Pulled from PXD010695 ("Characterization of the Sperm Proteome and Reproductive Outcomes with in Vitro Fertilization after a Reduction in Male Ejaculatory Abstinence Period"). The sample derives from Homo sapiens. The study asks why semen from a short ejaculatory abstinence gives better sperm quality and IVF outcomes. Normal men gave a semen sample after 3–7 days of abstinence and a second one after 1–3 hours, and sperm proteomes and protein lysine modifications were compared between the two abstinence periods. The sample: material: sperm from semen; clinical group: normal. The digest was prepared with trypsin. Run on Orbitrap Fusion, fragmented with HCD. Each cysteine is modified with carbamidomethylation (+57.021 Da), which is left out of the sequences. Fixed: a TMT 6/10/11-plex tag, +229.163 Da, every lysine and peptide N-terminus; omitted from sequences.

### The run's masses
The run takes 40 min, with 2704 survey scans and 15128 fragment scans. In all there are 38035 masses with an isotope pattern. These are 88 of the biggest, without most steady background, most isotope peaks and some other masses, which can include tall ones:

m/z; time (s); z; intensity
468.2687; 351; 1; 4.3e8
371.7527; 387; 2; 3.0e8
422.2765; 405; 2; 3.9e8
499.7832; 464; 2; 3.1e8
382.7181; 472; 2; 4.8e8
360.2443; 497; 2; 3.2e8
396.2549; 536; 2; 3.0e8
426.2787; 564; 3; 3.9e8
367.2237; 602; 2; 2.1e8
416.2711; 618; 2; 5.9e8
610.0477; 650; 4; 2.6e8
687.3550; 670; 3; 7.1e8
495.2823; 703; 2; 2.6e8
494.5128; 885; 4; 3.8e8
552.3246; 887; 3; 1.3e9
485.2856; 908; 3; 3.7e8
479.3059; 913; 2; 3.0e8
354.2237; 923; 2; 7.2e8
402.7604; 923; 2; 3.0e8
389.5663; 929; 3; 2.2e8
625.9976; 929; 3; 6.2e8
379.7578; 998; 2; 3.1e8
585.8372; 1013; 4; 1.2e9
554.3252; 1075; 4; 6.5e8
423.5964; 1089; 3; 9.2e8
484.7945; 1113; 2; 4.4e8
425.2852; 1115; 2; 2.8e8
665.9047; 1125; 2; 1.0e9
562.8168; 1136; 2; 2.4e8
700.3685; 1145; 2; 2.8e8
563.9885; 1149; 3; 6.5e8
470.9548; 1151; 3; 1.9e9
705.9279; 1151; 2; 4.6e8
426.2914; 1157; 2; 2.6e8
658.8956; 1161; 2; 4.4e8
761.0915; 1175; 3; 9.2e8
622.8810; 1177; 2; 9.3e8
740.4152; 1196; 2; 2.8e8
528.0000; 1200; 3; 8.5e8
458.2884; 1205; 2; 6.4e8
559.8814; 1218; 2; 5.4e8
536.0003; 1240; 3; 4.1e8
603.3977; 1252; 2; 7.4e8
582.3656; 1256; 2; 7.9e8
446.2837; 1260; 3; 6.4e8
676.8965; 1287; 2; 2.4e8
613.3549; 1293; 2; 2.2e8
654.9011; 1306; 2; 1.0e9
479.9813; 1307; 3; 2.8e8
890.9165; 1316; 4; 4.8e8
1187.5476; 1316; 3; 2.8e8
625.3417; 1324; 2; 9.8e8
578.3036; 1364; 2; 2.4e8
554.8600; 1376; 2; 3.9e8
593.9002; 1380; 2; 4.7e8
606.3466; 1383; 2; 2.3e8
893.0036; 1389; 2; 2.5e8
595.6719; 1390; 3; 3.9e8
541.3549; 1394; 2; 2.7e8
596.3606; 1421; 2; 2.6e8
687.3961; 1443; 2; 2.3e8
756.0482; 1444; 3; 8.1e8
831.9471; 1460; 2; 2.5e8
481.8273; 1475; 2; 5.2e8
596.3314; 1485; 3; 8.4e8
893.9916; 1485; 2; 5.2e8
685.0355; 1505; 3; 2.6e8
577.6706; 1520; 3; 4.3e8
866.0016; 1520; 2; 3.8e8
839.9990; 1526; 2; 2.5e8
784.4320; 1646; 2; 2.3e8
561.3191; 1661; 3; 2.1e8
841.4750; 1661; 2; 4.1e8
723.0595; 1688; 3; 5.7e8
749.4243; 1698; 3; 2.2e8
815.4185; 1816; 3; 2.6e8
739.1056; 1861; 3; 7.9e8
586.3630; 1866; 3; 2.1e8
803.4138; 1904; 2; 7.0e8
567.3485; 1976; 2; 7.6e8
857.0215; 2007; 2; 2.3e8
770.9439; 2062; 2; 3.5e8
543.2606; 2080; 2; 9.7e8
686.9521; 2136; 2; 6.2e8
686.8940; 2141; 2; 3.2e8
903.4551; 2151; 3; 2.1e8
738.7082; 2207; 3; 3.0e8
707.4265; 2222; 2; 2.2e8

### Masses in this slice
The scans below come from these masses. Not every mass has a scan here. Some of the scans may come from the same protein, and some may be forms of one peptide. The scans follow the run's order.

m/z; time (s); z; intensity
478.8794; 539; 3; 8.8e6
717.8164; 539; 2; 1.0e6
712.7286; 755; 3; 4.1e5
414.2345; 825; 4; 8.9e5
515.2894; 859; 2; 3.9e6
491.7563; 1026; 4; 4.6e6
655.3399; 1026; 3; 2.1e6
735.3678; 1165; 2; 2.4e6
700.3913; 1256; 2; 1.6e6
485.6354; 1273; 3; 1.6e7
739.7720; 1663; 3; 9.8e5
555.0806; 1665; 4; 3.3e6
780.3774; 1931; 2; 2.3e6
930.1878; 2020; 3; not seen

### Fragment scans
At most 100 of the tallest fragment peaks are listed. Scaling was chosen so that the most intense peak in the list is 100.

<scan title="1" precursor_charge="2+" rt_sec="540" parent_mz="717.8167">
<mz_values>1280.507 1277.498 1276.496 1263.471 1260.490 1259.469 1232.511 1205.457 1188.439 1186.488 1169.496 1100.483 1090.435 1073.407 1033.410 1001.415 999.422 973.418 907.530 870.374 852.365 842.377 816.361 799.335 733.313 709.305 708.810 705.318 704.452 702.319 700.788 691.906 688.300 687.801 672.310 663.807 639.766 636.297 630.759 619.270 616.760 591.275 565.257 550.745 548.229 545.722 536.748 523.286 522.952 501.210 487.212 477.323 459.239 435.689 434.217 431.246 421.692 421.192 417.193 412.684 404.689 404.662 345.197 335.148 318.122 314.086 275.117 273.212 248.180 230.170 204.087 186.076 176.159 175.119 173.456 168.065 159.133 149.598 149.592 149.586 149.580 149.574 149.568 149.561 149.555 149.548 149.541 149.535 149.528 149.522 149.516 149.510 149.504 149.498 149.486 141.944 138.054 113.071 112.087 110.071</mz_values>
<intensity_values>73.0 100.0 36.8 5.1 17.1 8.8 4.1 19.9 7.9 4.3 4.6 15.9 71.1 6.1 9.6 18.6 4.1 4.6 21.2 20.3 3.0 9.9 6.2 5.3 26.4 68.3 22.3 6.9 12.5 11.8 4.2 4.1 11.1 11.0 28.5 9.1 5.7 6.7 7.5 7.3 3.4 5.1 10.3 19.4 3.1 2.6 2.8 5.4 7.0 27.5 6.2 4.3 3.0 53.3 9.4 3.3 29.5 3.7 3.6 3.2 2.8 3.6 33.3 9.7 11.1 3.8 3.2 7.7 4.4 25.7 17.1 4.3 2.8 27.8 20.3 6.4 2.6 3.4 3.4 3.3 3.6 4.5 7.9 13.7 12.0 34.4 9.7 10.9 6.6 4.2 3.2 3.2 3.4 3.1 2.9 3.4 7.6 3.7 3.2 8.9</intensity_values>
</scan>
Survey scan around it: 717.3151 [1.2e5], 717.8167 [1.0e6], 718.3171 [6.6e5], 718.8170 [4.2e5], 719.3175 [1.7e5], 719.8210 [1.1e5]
Best match: DGGCNHMVCR - confident
Protein: E3 ubiquitin-protein ligase ARIH1 (ARIH1, Q9Y4X5)
Annotated peaks:
H immonium	110.071
R-NH3 immonium	112.087
y1	175.119
intact tag	230.170
y2-NH3	318.122
y2	335.148
b1	345.197
y3-NH3	417.193
a3	431.246
y3	434.217
b6²⁺	435.689
b3	459.239
b7²⁺	501.210
y9²⁺	545.722
y4-NH3	548.229
b8²⁺	550.745
y4	565.257
a4	591.275
b4	619.270
b9²⁺	630.759
y5	702.319
a5	705.318
precursor-H2O²⁺	708.810
precursor-NH3²⁺	709.305
b5	733.313
y6-NH3	799.335
y6	816.361
a6	842.377
b6-H2O	852.365
b6	870.374
a7	973.418
b7	1001.415
y8	1033.410
y9-NH3	1073.407
y9	1090.435
b8	1100.483

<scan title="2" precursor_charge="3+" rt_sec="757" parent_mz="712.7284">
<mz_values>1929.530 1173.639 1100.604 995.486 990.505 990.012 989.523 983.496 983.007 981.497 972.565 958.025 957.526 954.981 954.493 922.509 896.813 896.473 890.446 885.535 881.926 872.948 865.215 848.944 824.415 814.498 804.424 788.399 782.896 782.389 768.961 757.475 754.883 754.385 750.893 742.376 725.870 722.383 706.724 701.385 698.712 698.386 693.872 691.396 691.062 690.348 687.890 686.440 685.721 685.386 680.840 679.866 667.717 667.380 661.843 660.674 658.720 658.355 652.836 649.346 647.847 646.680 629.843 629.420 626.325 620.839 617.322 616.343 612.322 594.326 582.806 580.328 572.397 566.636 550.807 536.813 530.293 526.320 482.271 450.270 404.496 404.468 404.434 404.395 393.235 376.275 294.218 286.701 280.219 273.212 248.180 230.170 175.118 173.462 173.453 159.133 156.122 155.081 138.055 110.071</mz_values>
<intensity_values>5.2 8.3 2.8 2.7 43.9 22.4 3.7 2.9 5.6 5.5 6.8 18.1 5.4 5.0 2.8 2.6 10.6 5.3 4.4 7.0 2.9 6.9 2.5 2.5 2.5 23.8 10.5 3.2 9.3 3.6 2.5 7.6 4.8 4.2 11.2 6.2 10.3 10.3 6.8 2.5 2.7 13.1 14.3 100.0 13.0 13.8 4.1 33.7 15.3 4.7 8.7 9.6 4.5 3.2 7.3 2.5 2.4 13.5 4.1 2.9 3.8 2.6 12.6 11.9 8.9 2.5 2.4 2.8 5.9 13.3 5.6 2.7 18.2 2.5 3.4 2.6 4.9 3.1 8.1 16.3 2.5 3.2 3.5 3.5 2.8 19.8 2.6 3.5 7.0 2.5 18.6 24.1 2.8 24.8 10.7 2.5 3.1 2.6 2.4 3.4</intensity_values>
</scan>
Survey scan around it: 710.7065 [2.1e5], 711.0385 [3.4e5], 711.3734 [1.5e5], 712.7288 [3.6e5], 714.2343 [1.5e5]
Best match: KM(+15.99)NDSNSAGAGGPVK - confident
Protein: Ras-related protein Rab-8B (RAB8B, Q92930)
Annotated peaks:
intact tag	230.170
y3²⁺	286.701
b1²⁺	294.218
y1	376.275
b4²⁺	482.271
y3	572.397
b6²⁺	582.806
b7-H2O²⁺	617.322
b7²⁺	626.325
y4	629.420
b8-H2O²⁺	652.836
b8²⁺	661.843
y5	686.440
b9²⁺	690.348
precursor-CH4SO³⁺	691.396
precursor-H2O³⁺	706.724
b10²⁺	725.870
b11²⁺	754.385
b11²⁺ isotope	754.883
y6	757.475
b12²⁺	782.896
y7	814.498
y8	885.535
y9	972.565
b6-CH4SO	1100.604
y11	1173.639

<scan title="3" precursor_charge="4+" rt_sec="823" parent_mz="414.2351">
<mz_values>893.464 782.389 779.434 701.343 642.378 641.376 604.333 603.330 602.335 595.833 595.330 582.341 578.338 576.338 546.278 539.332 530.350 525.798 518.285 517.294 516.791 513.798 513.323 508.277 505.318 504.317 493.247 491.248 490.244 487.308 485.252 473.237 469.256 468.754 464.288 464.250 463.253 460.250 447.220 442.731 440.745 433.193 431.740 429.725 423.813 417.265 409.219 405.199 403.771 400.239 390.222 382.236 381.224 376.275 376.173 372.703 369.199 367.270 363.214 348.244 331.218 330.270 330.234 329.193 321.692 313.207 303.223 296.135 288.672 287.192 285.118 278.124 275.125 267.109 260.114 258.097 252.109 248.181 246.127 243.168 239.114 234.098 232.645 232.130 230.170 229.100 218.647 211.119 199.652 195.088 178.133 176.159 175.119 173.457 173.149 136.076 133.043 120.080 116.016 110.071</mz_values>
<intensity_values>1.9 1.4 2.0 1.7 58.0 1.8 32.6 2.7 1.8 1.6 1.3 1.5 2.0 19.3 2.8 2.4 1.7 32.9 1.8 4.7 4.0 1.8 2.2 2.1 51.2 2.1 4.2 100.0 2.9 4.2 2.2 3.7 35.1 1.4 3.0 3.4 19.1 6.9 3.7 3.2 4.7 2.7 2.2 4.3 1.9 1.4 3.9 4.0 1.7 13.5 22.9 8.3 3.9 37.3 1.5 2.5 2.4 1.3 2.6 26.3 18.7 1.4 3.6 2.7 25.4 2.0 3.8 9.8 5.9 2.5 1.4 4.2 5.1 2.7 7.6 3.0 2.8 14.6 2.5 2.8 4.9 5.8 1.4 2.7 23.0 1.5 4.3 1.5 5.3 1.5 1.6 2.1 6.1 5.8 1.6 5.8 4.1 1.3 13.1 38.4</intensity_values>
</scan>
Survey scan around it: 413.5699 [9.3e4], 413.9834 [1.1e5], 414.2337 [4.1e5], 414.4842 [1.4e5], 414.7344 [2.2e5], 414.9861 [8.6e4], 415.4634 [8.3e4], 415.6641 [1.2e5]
Best match: TCILGTHHEK - confident
Protein: Huntingtin-interacting protein 1 (HIP1, O00291)
Annotated peaks:
H immonium	110.071
C(cam) immonium	133.043
internal-TH-CO	211.119
intact tag	230.170
internal-TH	239.114
internal-HE	267.109
internal-HH	275.125
internal-GTH-H2O	278.124
internal-GTH	296.135
a1	303.223
y3²⁺	321.692
b1	331.218
internal-THH	376.173
y1	376.275
y4²⁺	390.222
internal-LGTH	409.219
y5-H2O²⁺	431.740
internal-GTHH	433.193
y5²⁺	440.745
y6-H2O²⁺	460.250
a2	463.253
y6²⁺	469.256
b2-H2O	473.237
y2-H2O	487.308
b2	491.248
y2	505.318
y7-H2O²⁺	516.791
y7-H2O²⁺ isotope	517.294
y7²⁺	525.798
a3	576.338
y8²⁺	582.341
b3	604.333
y3	642.378
y4	779.434

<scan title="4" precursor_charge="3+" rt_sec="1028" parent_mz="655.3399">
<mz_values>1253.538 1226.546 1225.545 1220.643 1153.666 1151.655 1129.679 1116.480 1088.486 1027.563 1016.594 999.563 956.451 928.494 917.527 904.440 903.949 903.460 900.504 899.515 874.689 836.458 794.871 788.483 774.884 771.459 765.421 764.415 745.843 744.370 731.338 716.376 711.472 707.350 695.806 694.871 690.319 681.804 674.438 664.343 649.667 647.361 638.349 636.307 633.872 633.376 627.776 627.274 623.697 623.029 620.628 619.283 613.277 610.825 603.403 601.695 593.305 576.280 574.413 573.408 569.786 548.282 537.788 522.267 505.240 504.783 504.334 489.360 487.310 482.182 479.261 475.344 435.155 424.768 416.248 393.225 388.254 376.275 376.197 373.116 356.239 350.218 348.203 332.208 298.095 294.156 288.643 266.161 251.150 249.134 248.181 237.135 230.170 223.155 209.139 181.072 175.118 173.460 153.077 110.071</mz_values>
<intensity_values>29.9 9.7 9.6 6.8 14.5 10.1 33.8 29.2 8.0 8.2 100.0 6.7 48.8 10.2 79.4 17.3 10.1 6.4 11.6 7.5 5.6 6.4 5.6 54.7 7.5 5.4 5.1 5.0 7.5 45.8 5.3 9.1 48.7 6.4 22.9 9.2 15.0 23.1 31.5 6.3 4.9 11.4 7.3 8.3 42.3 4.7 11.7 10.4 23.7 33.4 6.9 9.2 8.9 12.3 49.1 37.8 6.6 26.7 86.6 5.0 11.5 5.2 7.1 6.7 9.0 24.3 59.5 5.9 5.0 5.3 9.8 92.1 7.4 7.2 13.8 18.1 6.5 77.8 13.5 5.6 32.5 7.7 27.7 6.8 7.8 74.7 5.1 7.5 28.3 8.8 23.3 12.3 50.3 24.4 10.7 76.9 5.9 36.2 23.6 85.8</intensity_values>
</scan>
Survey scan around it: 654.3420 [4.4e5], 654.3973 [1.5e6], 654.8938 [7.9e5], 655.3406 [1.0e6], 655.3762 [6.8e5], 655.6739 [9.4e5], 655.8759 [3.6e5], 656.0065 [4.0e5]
Best match: WCPAPDCHHVVK - confident
Protein: E3 ubiquitin-protein ligase ARIH1 (ARIH1, Q9Y4X5)
Annotated peaks:
H immonium	110.071
intact tag	230.170
y4²⁺	356.239
internal-PDC	373.116
y1	376.275
a1	388.254
b1	416.248
y5²⁺	424.768
internal-CHH	435.155
y2	475.344
y6²⁺	504.783
a2	548.282
y3	574.413
b2	576.280
y8²⁺	610.825
b8²⁺	627.274
b8²⁺ isotope	627.776
precursor-NH3³⁺	649.667
y10²⁺	694.871
b9²⁺	695.806
y4	711.472
a4	716.376
b4	744.370
y11²⁺	774.884
b11²⁺	794.871
b6	956.451
a7	1088.486
b7	1116.480
y8	1220.643
a8	1225.545
a8 isotope	1226.546
b8	1253.538

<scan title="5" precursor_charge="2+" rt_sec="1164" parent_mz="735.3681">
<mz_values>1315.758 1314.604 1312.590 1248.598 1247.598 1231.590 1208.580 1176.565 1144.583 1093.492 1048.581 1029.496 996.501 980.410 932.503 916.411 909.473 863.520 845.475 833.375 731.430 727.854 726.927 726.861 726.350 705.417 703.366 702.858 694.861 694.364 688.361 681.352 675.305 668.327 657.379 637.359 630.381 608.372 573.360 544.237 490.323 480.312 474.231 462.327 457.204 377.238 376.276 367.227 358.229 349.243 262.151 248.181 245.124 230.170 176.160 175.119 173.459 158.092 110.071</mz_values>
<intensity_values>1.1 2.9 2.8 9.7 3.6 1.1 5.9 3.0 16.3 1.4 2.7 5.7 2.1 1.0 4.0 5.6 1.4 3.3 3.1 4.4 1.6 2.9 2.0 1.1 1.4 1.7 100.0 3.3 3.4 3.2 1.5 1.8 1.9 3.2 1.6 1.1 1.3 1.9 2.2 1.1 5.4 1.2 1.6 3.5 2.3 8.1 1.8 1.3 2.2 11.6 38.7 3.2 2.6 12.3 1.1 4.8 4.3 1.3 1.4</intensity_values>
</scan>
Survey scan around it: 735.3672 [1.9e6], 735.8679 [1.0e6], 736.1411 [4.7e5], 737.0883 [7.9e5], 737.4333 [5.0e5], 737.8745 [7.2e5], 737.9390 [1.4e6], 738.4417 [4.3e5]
Best match: FLM(+15.99)GTNSPDSR - confident
Protein: Inactive C-alpha-formylglycine-generating enzyme 2 (SUMF2, Q8NBJ7)
Annotated peaks:
y1-NH3	158.092
y1	175.119
intact tag	230.170
y2-NH3	245.124
y2	262.151
a1	349.243
b1	377.238
y4-NH3	457.204
a2	462.327
y4	474.231
b2	490.323
y5-NH3	544.237
b3-CH4SO	573.360
b4-CH4SO	630.381
b3	637.359
y6	675.305
precursor-CH4SO²⁺	703.366
b5-CH4SO	731.430
y8	833.375
b6-CH4SO	845.475
b6	909.473
y9-CH4SO	916.411
b7-CH4SO	932.503
y9	980.410
b7	996.501
y10-CH4SO	1029.496
y10	1093.492
b9-CH4SO	1144.583
b9	1208.580

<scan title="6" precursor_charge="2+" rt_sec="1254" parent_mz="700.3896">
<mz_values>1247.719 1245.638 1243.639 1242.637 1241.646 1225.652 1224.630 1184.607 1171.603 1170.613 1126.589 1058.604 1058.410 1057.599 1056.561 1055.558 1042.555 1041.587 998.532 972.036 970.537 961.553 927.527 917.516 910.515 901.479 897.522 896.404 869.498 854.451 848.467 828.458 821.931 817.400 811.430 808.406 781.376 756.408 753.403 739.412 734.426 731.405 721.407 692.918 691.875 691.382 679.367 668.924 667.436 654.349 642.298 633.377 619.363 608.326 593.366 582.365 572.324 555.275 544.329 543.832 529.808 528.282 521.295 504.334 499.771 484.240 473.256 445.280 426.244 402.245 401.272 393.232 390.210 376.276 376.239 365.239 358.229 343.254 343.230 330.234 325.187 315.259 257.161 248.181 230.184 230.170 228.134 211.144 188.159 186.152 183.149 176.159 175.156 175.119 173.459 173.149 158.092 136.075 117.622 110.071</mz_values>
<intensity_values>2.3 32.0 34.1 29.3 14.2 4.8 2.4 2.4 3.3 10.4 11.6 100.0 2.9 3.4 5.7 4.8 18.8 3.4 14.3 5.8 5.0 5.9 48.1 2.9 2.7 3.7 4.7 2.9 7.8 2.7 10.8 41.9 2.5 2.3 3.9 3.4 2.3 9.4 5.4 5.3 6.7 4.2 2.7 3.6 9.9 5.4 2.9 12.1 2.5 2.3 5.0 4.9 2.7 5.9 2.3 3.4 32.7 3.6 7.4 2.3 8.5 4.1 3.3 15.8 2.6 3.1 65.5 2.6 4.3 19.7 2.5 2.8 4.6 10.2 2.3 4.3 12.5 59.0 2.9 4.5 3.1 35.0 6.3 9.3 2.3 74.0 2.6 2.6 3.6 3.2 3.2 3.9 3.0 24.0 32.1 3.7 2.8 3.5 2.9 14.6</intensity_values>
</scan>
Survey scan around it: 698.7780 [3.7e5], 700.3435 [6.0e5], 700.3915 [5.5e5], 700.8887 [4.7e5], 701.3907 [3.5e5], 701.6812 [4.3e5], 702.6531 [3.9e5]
Best match: QDVPSLEGAVR - confident
Protein: GDP-fucose protein O-fucosyltransferase 2 (POFUT2, Q9Y2G5)
Annotated peaks:
y1-NH3	158.092
y1	175.119
internal-GAV	228.134
intact tag	230.170
y2-NH3	257.161
a1	330.234
b1	358.229
y4	402.245
b2	473.256
internal-PSLEG	484.240
a3	544.329
internal-PSLEGA	555.275
b3	572.324
precursor-H2O²⁺	691.382
precursor-NH3²⁺	691.875
y7	731.405
b5	756.408
y8-NH3	811.430
y8	828.458
b6	869.498
y9	927.527
a7	970.537
b7	998.532
y10	1042.555
b8	1055.558
b8 isotope	1056.561
b9	1126.589
b10	1225.652

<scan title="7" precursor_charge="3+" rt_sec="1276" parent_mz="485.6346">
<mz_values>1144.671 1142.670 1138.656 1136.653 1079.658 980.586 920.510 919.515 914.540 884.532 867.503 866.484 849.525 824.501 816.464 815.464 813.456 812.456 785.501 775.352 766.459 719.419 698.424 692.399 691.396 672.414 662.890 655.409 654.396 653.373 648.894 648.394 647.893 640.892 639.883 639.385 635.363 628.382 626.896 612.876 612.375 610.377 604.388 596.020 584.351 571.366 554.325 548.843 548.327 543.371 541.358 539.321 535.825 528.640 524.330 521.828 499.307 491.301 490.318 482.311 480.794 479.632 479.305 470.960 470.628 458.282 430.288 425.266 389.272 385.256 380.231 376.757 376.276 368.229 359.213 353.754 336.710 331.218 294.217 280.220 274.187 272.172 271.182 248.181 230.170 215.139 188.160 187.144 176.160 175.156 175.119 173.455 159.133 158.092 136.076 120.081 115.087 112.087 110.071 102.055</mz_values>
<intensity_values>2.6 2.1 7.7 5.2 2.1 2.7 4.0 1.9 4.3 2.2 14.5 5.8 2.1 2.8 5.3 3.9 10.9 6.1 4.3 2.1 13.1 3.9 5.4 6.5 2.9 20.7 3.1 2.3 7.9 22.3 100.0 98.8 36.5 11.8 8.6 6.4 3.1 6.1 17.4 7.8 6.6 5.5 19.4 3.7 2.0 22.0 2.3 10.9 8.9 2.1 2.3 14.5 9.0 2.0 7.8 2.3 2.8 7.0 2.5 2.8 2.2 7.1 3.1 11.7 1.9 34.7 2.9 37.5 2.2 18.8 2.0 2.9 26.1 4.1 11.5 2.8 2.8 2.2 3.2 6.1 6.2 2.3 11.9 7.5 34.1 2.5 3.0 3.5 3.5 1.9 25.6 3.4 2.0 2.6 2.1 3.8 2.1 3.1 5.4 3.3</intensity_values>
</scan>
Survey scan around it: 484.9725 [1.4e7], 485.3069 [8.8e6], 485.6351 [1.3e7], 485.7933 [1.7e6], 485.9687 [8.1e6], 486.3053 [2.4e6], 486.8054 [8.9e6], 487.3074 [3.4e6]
Best match: EVITLERPLR - confident
Protein: Phospholipid scramblase 2 (PLSCR2, Q9NRY7) (or a close relative)
Annotated peaks:
E immonium	102.055
R-NH3 immonium	112.087
y1-NH3	158.092
y1	175.119
intact tag	230.170
y4²⁺	271.182
a1	331.218
b1	359.213
y3-NH3	368.229
y3	385.256
a2	430.288
b2	458.282
precursor-H2O³⁺	479.632
y8²⁺	499.307
y4-NH3	524.330
b7²⁺	535.825
y4	541.358
a3	543.371
y9²⁺	548.843
b3	571.366
b8²⁺	584.351
b9²⁺	640.892
y5-NH3	653.373
b4	672.414
y6-NH3	766.459
b5	785.501
y7-NH3	867.503
y7	884.532
b6	914.540
y8-NH3	980.586
y9-NH3	1079.658

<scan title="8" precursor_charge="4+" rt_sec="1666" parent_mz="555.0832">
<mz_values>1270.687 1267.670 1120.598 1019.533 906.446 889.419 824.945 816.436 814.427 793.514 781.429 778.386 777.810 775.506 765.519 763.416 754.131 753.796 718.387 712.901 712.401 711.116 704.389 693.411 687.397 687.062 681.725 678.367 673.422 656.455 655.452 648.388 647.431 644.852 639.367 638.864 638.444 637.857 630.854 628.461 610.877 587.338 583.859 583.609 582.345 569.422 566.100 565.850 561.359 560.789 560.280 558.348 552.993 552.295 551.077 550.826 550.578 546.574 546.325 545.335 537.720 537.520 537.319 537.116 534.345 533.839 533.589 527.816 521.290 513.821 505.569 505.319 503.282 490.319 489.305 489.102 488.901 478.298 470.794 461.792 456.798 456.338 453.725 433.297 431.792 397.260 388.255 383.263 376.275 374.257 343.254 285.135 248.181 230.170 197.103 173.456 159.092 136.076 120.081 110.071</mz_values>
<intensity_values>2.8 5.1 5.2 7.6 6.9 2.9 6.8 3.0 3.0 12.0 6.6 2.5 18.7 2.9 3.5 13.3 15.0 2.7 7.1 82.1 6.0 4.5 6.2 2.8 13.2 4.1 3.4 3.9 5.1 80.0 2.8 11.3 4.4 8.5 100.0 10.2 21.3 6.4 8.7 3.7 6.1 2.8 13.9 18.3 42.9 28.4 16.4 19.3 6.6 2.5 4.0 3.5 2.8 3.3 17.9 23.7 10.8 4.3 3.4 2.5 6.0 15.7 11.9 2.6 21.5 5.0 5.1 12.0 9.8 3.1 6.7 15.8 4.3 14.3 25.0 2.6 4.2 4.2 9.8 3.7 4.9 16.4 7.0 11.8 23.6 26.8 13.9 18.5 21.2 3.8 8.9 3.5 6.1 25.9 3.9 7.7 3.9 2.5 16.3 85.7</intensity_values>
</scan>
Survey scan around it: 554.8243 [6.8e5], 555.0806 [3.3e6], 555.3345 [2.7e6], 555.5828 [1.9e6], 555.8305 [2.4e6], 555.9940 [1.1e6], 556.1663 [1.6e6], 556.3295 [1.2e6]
Best match: ILLSHFNWDKEK - confident
Protein: E3 ubiquitin-protein ligase ARIH1 (ARIH1, Q9Y4X5)
Annotated peaks:
H immonium	110.071
F immonium	120.081
W immonium	159.092
intact tag	230.170
internal-HF	285.135
b1	343.254
y1	376.275
b5-H2O²⁺	388.255
b5²⁺	397.260
y3²⁺	431.792
b2	456.338
b6-H2O²⁺	461.792
b6²⁺	470.794
y4²⁺	489.305
y2	505.319
y8³⁺	521.290
b7²⁺	527.816
precursor-H2O⁴⁺	550.578
precursor-NH3⁴⁺	550.826
precursor-NH3⁴⁺ isotope	551.077
b3	569.422
y5²⁺	582.345
a4	628.461
y6-NH3²⁺	630.854
b4-H2O	638.444
y6²⁺	639.367
b4	656.455
b9²⁺	678.367
y7-NH3²⁺	704.389
y7²⁺	712.901
a5	765.519
b5-H2O	775.506
y8²⁺	781.429
b5	793.514
y9-NH3²⁺	816.436
y9²⁺	824.945

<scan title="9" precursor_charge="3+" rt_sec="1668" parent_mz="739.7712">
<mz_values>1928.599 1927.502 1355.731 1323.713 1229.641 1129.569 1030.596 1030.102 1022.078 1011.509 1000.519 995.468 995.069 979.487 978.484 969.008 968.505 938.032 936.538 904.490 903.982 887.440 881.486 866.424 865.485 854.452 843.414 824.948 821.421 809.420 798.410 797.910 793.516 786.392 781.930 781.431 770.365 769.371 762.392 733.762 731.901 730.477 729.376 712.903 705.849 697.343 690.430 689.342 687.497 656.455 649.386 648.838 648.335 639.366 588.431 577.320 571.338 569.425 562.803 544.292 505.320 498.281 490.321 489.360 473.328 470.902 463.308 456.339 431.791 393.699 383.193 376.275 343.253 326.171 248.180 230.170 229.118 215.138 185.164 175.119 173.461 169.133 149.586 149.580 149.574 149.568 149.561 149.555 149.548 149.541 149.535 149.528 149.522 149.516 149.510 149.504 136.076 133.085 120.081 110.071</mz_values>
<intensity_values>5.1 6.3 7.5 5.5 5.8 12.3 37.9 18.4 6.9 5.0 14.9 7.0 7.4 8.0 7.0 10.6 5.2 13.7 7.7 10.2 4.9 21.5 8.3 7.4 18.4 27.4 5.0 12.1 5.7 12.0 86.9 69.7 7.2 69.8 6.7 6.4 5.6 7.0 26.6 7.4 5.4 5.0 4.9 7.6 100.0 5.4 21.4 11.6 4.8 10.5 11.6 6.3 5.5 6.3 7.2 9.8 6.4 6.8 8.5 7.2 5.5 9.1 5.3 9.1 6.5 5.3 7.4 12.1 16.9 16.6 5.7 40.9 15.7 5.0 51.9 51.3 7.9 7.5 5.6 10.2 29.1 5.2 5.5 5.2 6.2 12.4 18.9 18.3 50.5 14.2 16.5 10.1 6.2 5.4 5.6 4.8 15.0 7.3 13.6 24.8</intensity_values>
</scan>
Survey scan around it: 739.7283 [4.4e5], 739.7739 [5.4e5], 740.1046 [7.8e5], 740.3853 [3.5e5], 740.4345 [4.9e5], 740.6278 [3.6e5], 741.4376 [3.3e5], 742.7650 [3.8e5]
Same neutral mass as scan 8, at another charge and at about the same time. The peaks in common include that scan's b5, y1, y2, y3²⁺, y6²⁺, y7²⁺, y8²⁺ and y9²⁺.
Best match: ILLSHFNWDKEK - confident
Protein: E3 ubiquitin-protein ligase ARIH1 (ARIH1, Q9Y4X5)
Annotated peaks:
H immonium	110.071
F immonium	120.081
intact tag	230.170
b1	343.253
y1	376.275
y3²⁺	431.791
b2	456.339
y2	505.320
b3	569.425
y6²⁺	639.366
b4	656.455
y7²⁺	712.903
precursor-H2O³⁺	733.762
y8²⁺	781.431
y8²⁺ isotope	781.930
b5	793.516
y9²⁺	824.948
y10²⁺	881.486
y11²⁺	938.032
b9	1355.731

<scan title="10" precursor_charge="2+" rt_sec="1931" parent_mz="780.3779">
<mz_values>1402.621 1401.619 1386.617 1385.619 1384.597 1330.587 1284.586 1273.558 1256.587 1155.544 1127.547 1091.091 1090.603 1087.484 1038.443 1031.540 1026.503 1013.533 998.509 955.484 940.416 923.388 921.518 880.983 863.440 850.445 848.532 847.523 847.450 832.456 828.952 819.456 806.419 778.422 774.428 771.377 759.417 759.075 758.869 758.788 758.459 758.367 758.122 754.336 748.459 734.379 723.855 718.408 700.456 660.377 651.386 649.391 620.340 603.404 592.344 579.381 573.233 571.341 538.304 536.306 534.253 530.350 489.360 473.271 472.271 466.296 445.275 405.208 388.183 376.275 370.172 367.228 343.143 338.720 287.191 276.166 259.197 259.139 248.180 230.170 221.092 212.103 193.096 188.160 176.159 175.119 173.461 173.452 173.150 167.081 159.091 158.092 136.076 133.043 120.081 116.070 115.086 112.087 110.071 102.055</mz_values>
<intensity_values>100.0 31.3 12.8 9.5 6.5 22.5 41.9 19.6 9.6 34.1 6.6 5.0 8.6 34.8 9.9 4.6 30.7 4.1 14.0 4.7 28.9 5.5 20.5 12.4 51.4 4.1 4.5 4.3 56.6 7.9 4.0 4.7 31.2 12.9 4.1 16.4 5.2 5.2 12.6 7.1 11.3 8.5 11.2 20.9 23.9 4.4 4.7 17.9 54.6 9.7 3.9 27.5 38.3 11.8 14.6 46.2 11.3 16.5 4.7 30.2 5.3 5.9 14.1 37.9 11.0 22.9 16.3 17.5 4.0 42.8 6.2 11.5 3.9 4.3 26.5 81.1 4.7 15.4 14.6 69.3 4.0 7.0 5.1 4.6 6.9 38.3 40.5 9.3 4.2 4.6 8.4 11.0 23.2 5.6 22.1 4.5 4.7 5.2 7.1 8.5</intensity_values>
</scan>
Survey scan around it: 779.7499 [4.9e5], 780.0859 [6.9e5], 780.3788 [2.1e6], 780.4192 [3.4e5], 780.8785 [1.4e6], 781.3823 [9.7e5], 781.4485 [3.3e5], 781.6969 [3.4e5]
Best match: GWFWGYEETR - confident
Protein: GDP-fucose protein O-fucosyltransferase 2 (POFUT2, Q9Y2G5)
Annotated peaks:
E immonium	102.055
R-NH3 immonium	112.087
F immonium	120.081
Y immonium	136.076
y1-NH3	158.092
W immonium	159.091
y1	175.119
internal-GY-CO	193.096
internal-GY	221.092
intact tag	230.170
y2-NH3	259.139
a1	259.197
y2	276.166
b1	287.191
y3-NH3	388.183
y3	405.208
a2	445.275
b2	473.271
y4	534.253
a3	592.344
b3	620.340
y6	754.336
precursor-H2O²⁺	771.377
a4	778.422
b4	806.419
b5	863.440
y7-NH3	923.388
y7	940.416
a6	998.509
b6	1026.503
y8	1087.484
a7	1127.547
b7	1155.544
a8	1256.587
y9	1273.558
b8	1284.586

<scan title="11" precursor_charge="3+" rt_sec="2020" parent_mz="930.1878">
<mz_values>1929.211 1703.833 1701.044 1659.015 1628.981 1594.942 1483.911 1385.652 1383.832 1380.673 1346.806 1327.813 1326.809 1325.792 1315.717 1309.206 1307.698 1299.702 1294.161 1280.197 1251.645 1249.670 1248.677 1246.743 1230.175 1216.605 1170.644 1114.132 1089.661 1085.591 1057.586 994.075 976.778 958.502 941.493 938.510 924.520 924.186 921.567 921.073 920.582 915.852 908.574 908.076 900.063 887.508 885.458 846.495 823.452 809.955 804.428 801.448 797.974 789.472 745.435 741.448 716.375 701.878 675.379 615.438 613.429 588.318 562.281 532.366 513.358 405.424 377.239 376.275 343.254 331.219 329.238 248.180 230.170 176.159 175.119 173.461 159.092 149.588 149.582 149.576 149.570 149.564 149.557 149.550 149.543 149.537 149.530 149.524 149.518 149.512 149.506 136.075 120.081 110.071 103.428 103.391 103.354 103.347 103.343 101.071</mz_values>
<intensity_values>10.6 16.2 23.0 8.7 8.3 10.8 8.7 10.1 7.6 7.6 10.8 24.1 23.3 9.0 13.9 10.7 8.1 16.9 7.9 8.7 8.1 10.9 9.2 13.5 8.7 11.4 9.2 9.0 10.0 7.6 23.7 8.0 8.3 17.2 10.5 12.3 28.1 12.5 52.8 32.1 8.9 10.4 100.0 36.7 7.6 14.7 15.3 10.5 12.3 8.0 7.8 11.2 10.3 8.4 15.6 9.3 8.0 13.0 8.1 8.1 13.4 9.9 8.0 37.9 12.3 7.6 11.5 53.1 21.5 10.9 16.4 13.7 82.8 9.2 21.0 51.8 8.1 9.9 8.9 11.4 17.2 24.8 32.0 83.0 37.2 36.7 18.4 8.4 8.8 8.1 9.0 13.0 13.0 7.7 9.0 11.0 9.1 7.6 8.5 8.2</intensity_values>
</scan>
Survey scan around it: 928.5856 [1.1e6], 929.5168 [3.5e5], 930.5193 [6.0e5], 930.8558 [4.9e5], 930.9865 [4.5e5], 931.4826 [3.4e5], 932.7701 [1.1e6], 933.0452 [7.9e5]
Best match: TQEQLEVLESLKQELATSQR - probable
Protein: Huntingtin-interacting protein 1 (HIP1, O00291)
Annotated peaks:
Q immonium	101.071
y1	175.119
intact tag	230.170
b1	331.219
b3	588.318
y6	675.379
b4	716.375
y11²⁺	745.435
y12-NH3²⁺	801.448
y7	804.428
y12²⁺	809.955
precursor-H2O³⁺	924.186
precursor-NH3³⁺	924.520
b6-NH3	941.493
b6	958.502
b7	1057.586
b15²⁺	1114.132
b8	1170.644
b9	1299.702
b19²⁺	1307.698

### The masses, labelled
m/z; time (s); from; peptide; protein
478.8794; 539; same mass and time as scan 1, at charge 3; DGGCNHMVCR; ARIH1
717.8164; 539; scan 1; DGGCNHMVCR; ARIH1
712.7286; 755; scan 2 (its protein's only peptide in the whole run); KM(+15.99)NDSNSAGAGGPVK; RAB8B (rests on one peptide)
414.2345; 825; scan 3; TCILGTHHEK; HIP1
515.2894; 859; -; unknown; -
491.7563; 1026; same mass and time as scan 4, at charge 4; WCPAPDCHHVVK; ARIH1
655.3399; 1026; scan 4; WCPAPDCHHVVK; ARIH1
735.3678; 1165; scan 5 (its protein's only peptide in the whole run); FLM(+15.99)GTNSPDSR; SUMF2 (rests on one peptide)
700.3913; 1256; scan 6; QDVPSLEGAVR; POFUT2
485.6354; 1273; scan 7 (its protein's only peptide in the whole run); EVITLERPLR; PLSCR2 (or a close relative) (rests on one peptide)
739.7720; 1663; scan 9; ILLSHFNWDKEK; ARIH1
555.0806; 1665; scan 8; ILLSHFNWDKEK; ARIH1
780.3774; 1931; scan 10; GWFWGYEETR; POFUT2
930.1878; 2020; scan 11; TQEQLEVLESLKQELATSQR; HIP1

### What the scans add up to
- Scans 1, 4, 8 and 9: 3 peptides of E3 ubiquitin-protein ligase ARIH1 (ARIH1, Q9Y4X5). These scans cover residues 133-144, 275-286 and 354-363 of its 557 residues.
- Scans 3 and 11: 2 peptides of Huntingtin-interacting protein 1 (HIP1, O00291). These scans cover residues 62-71 and 528-547 of its 1037 residues.
- Scans 6 and 10: 2 peptides of GDP-fucose protein O-fucosyltransferase 2 (POFUT2, Q9Y2G5). These scans cover residues 177-186 and 304-314 of its 429 residues.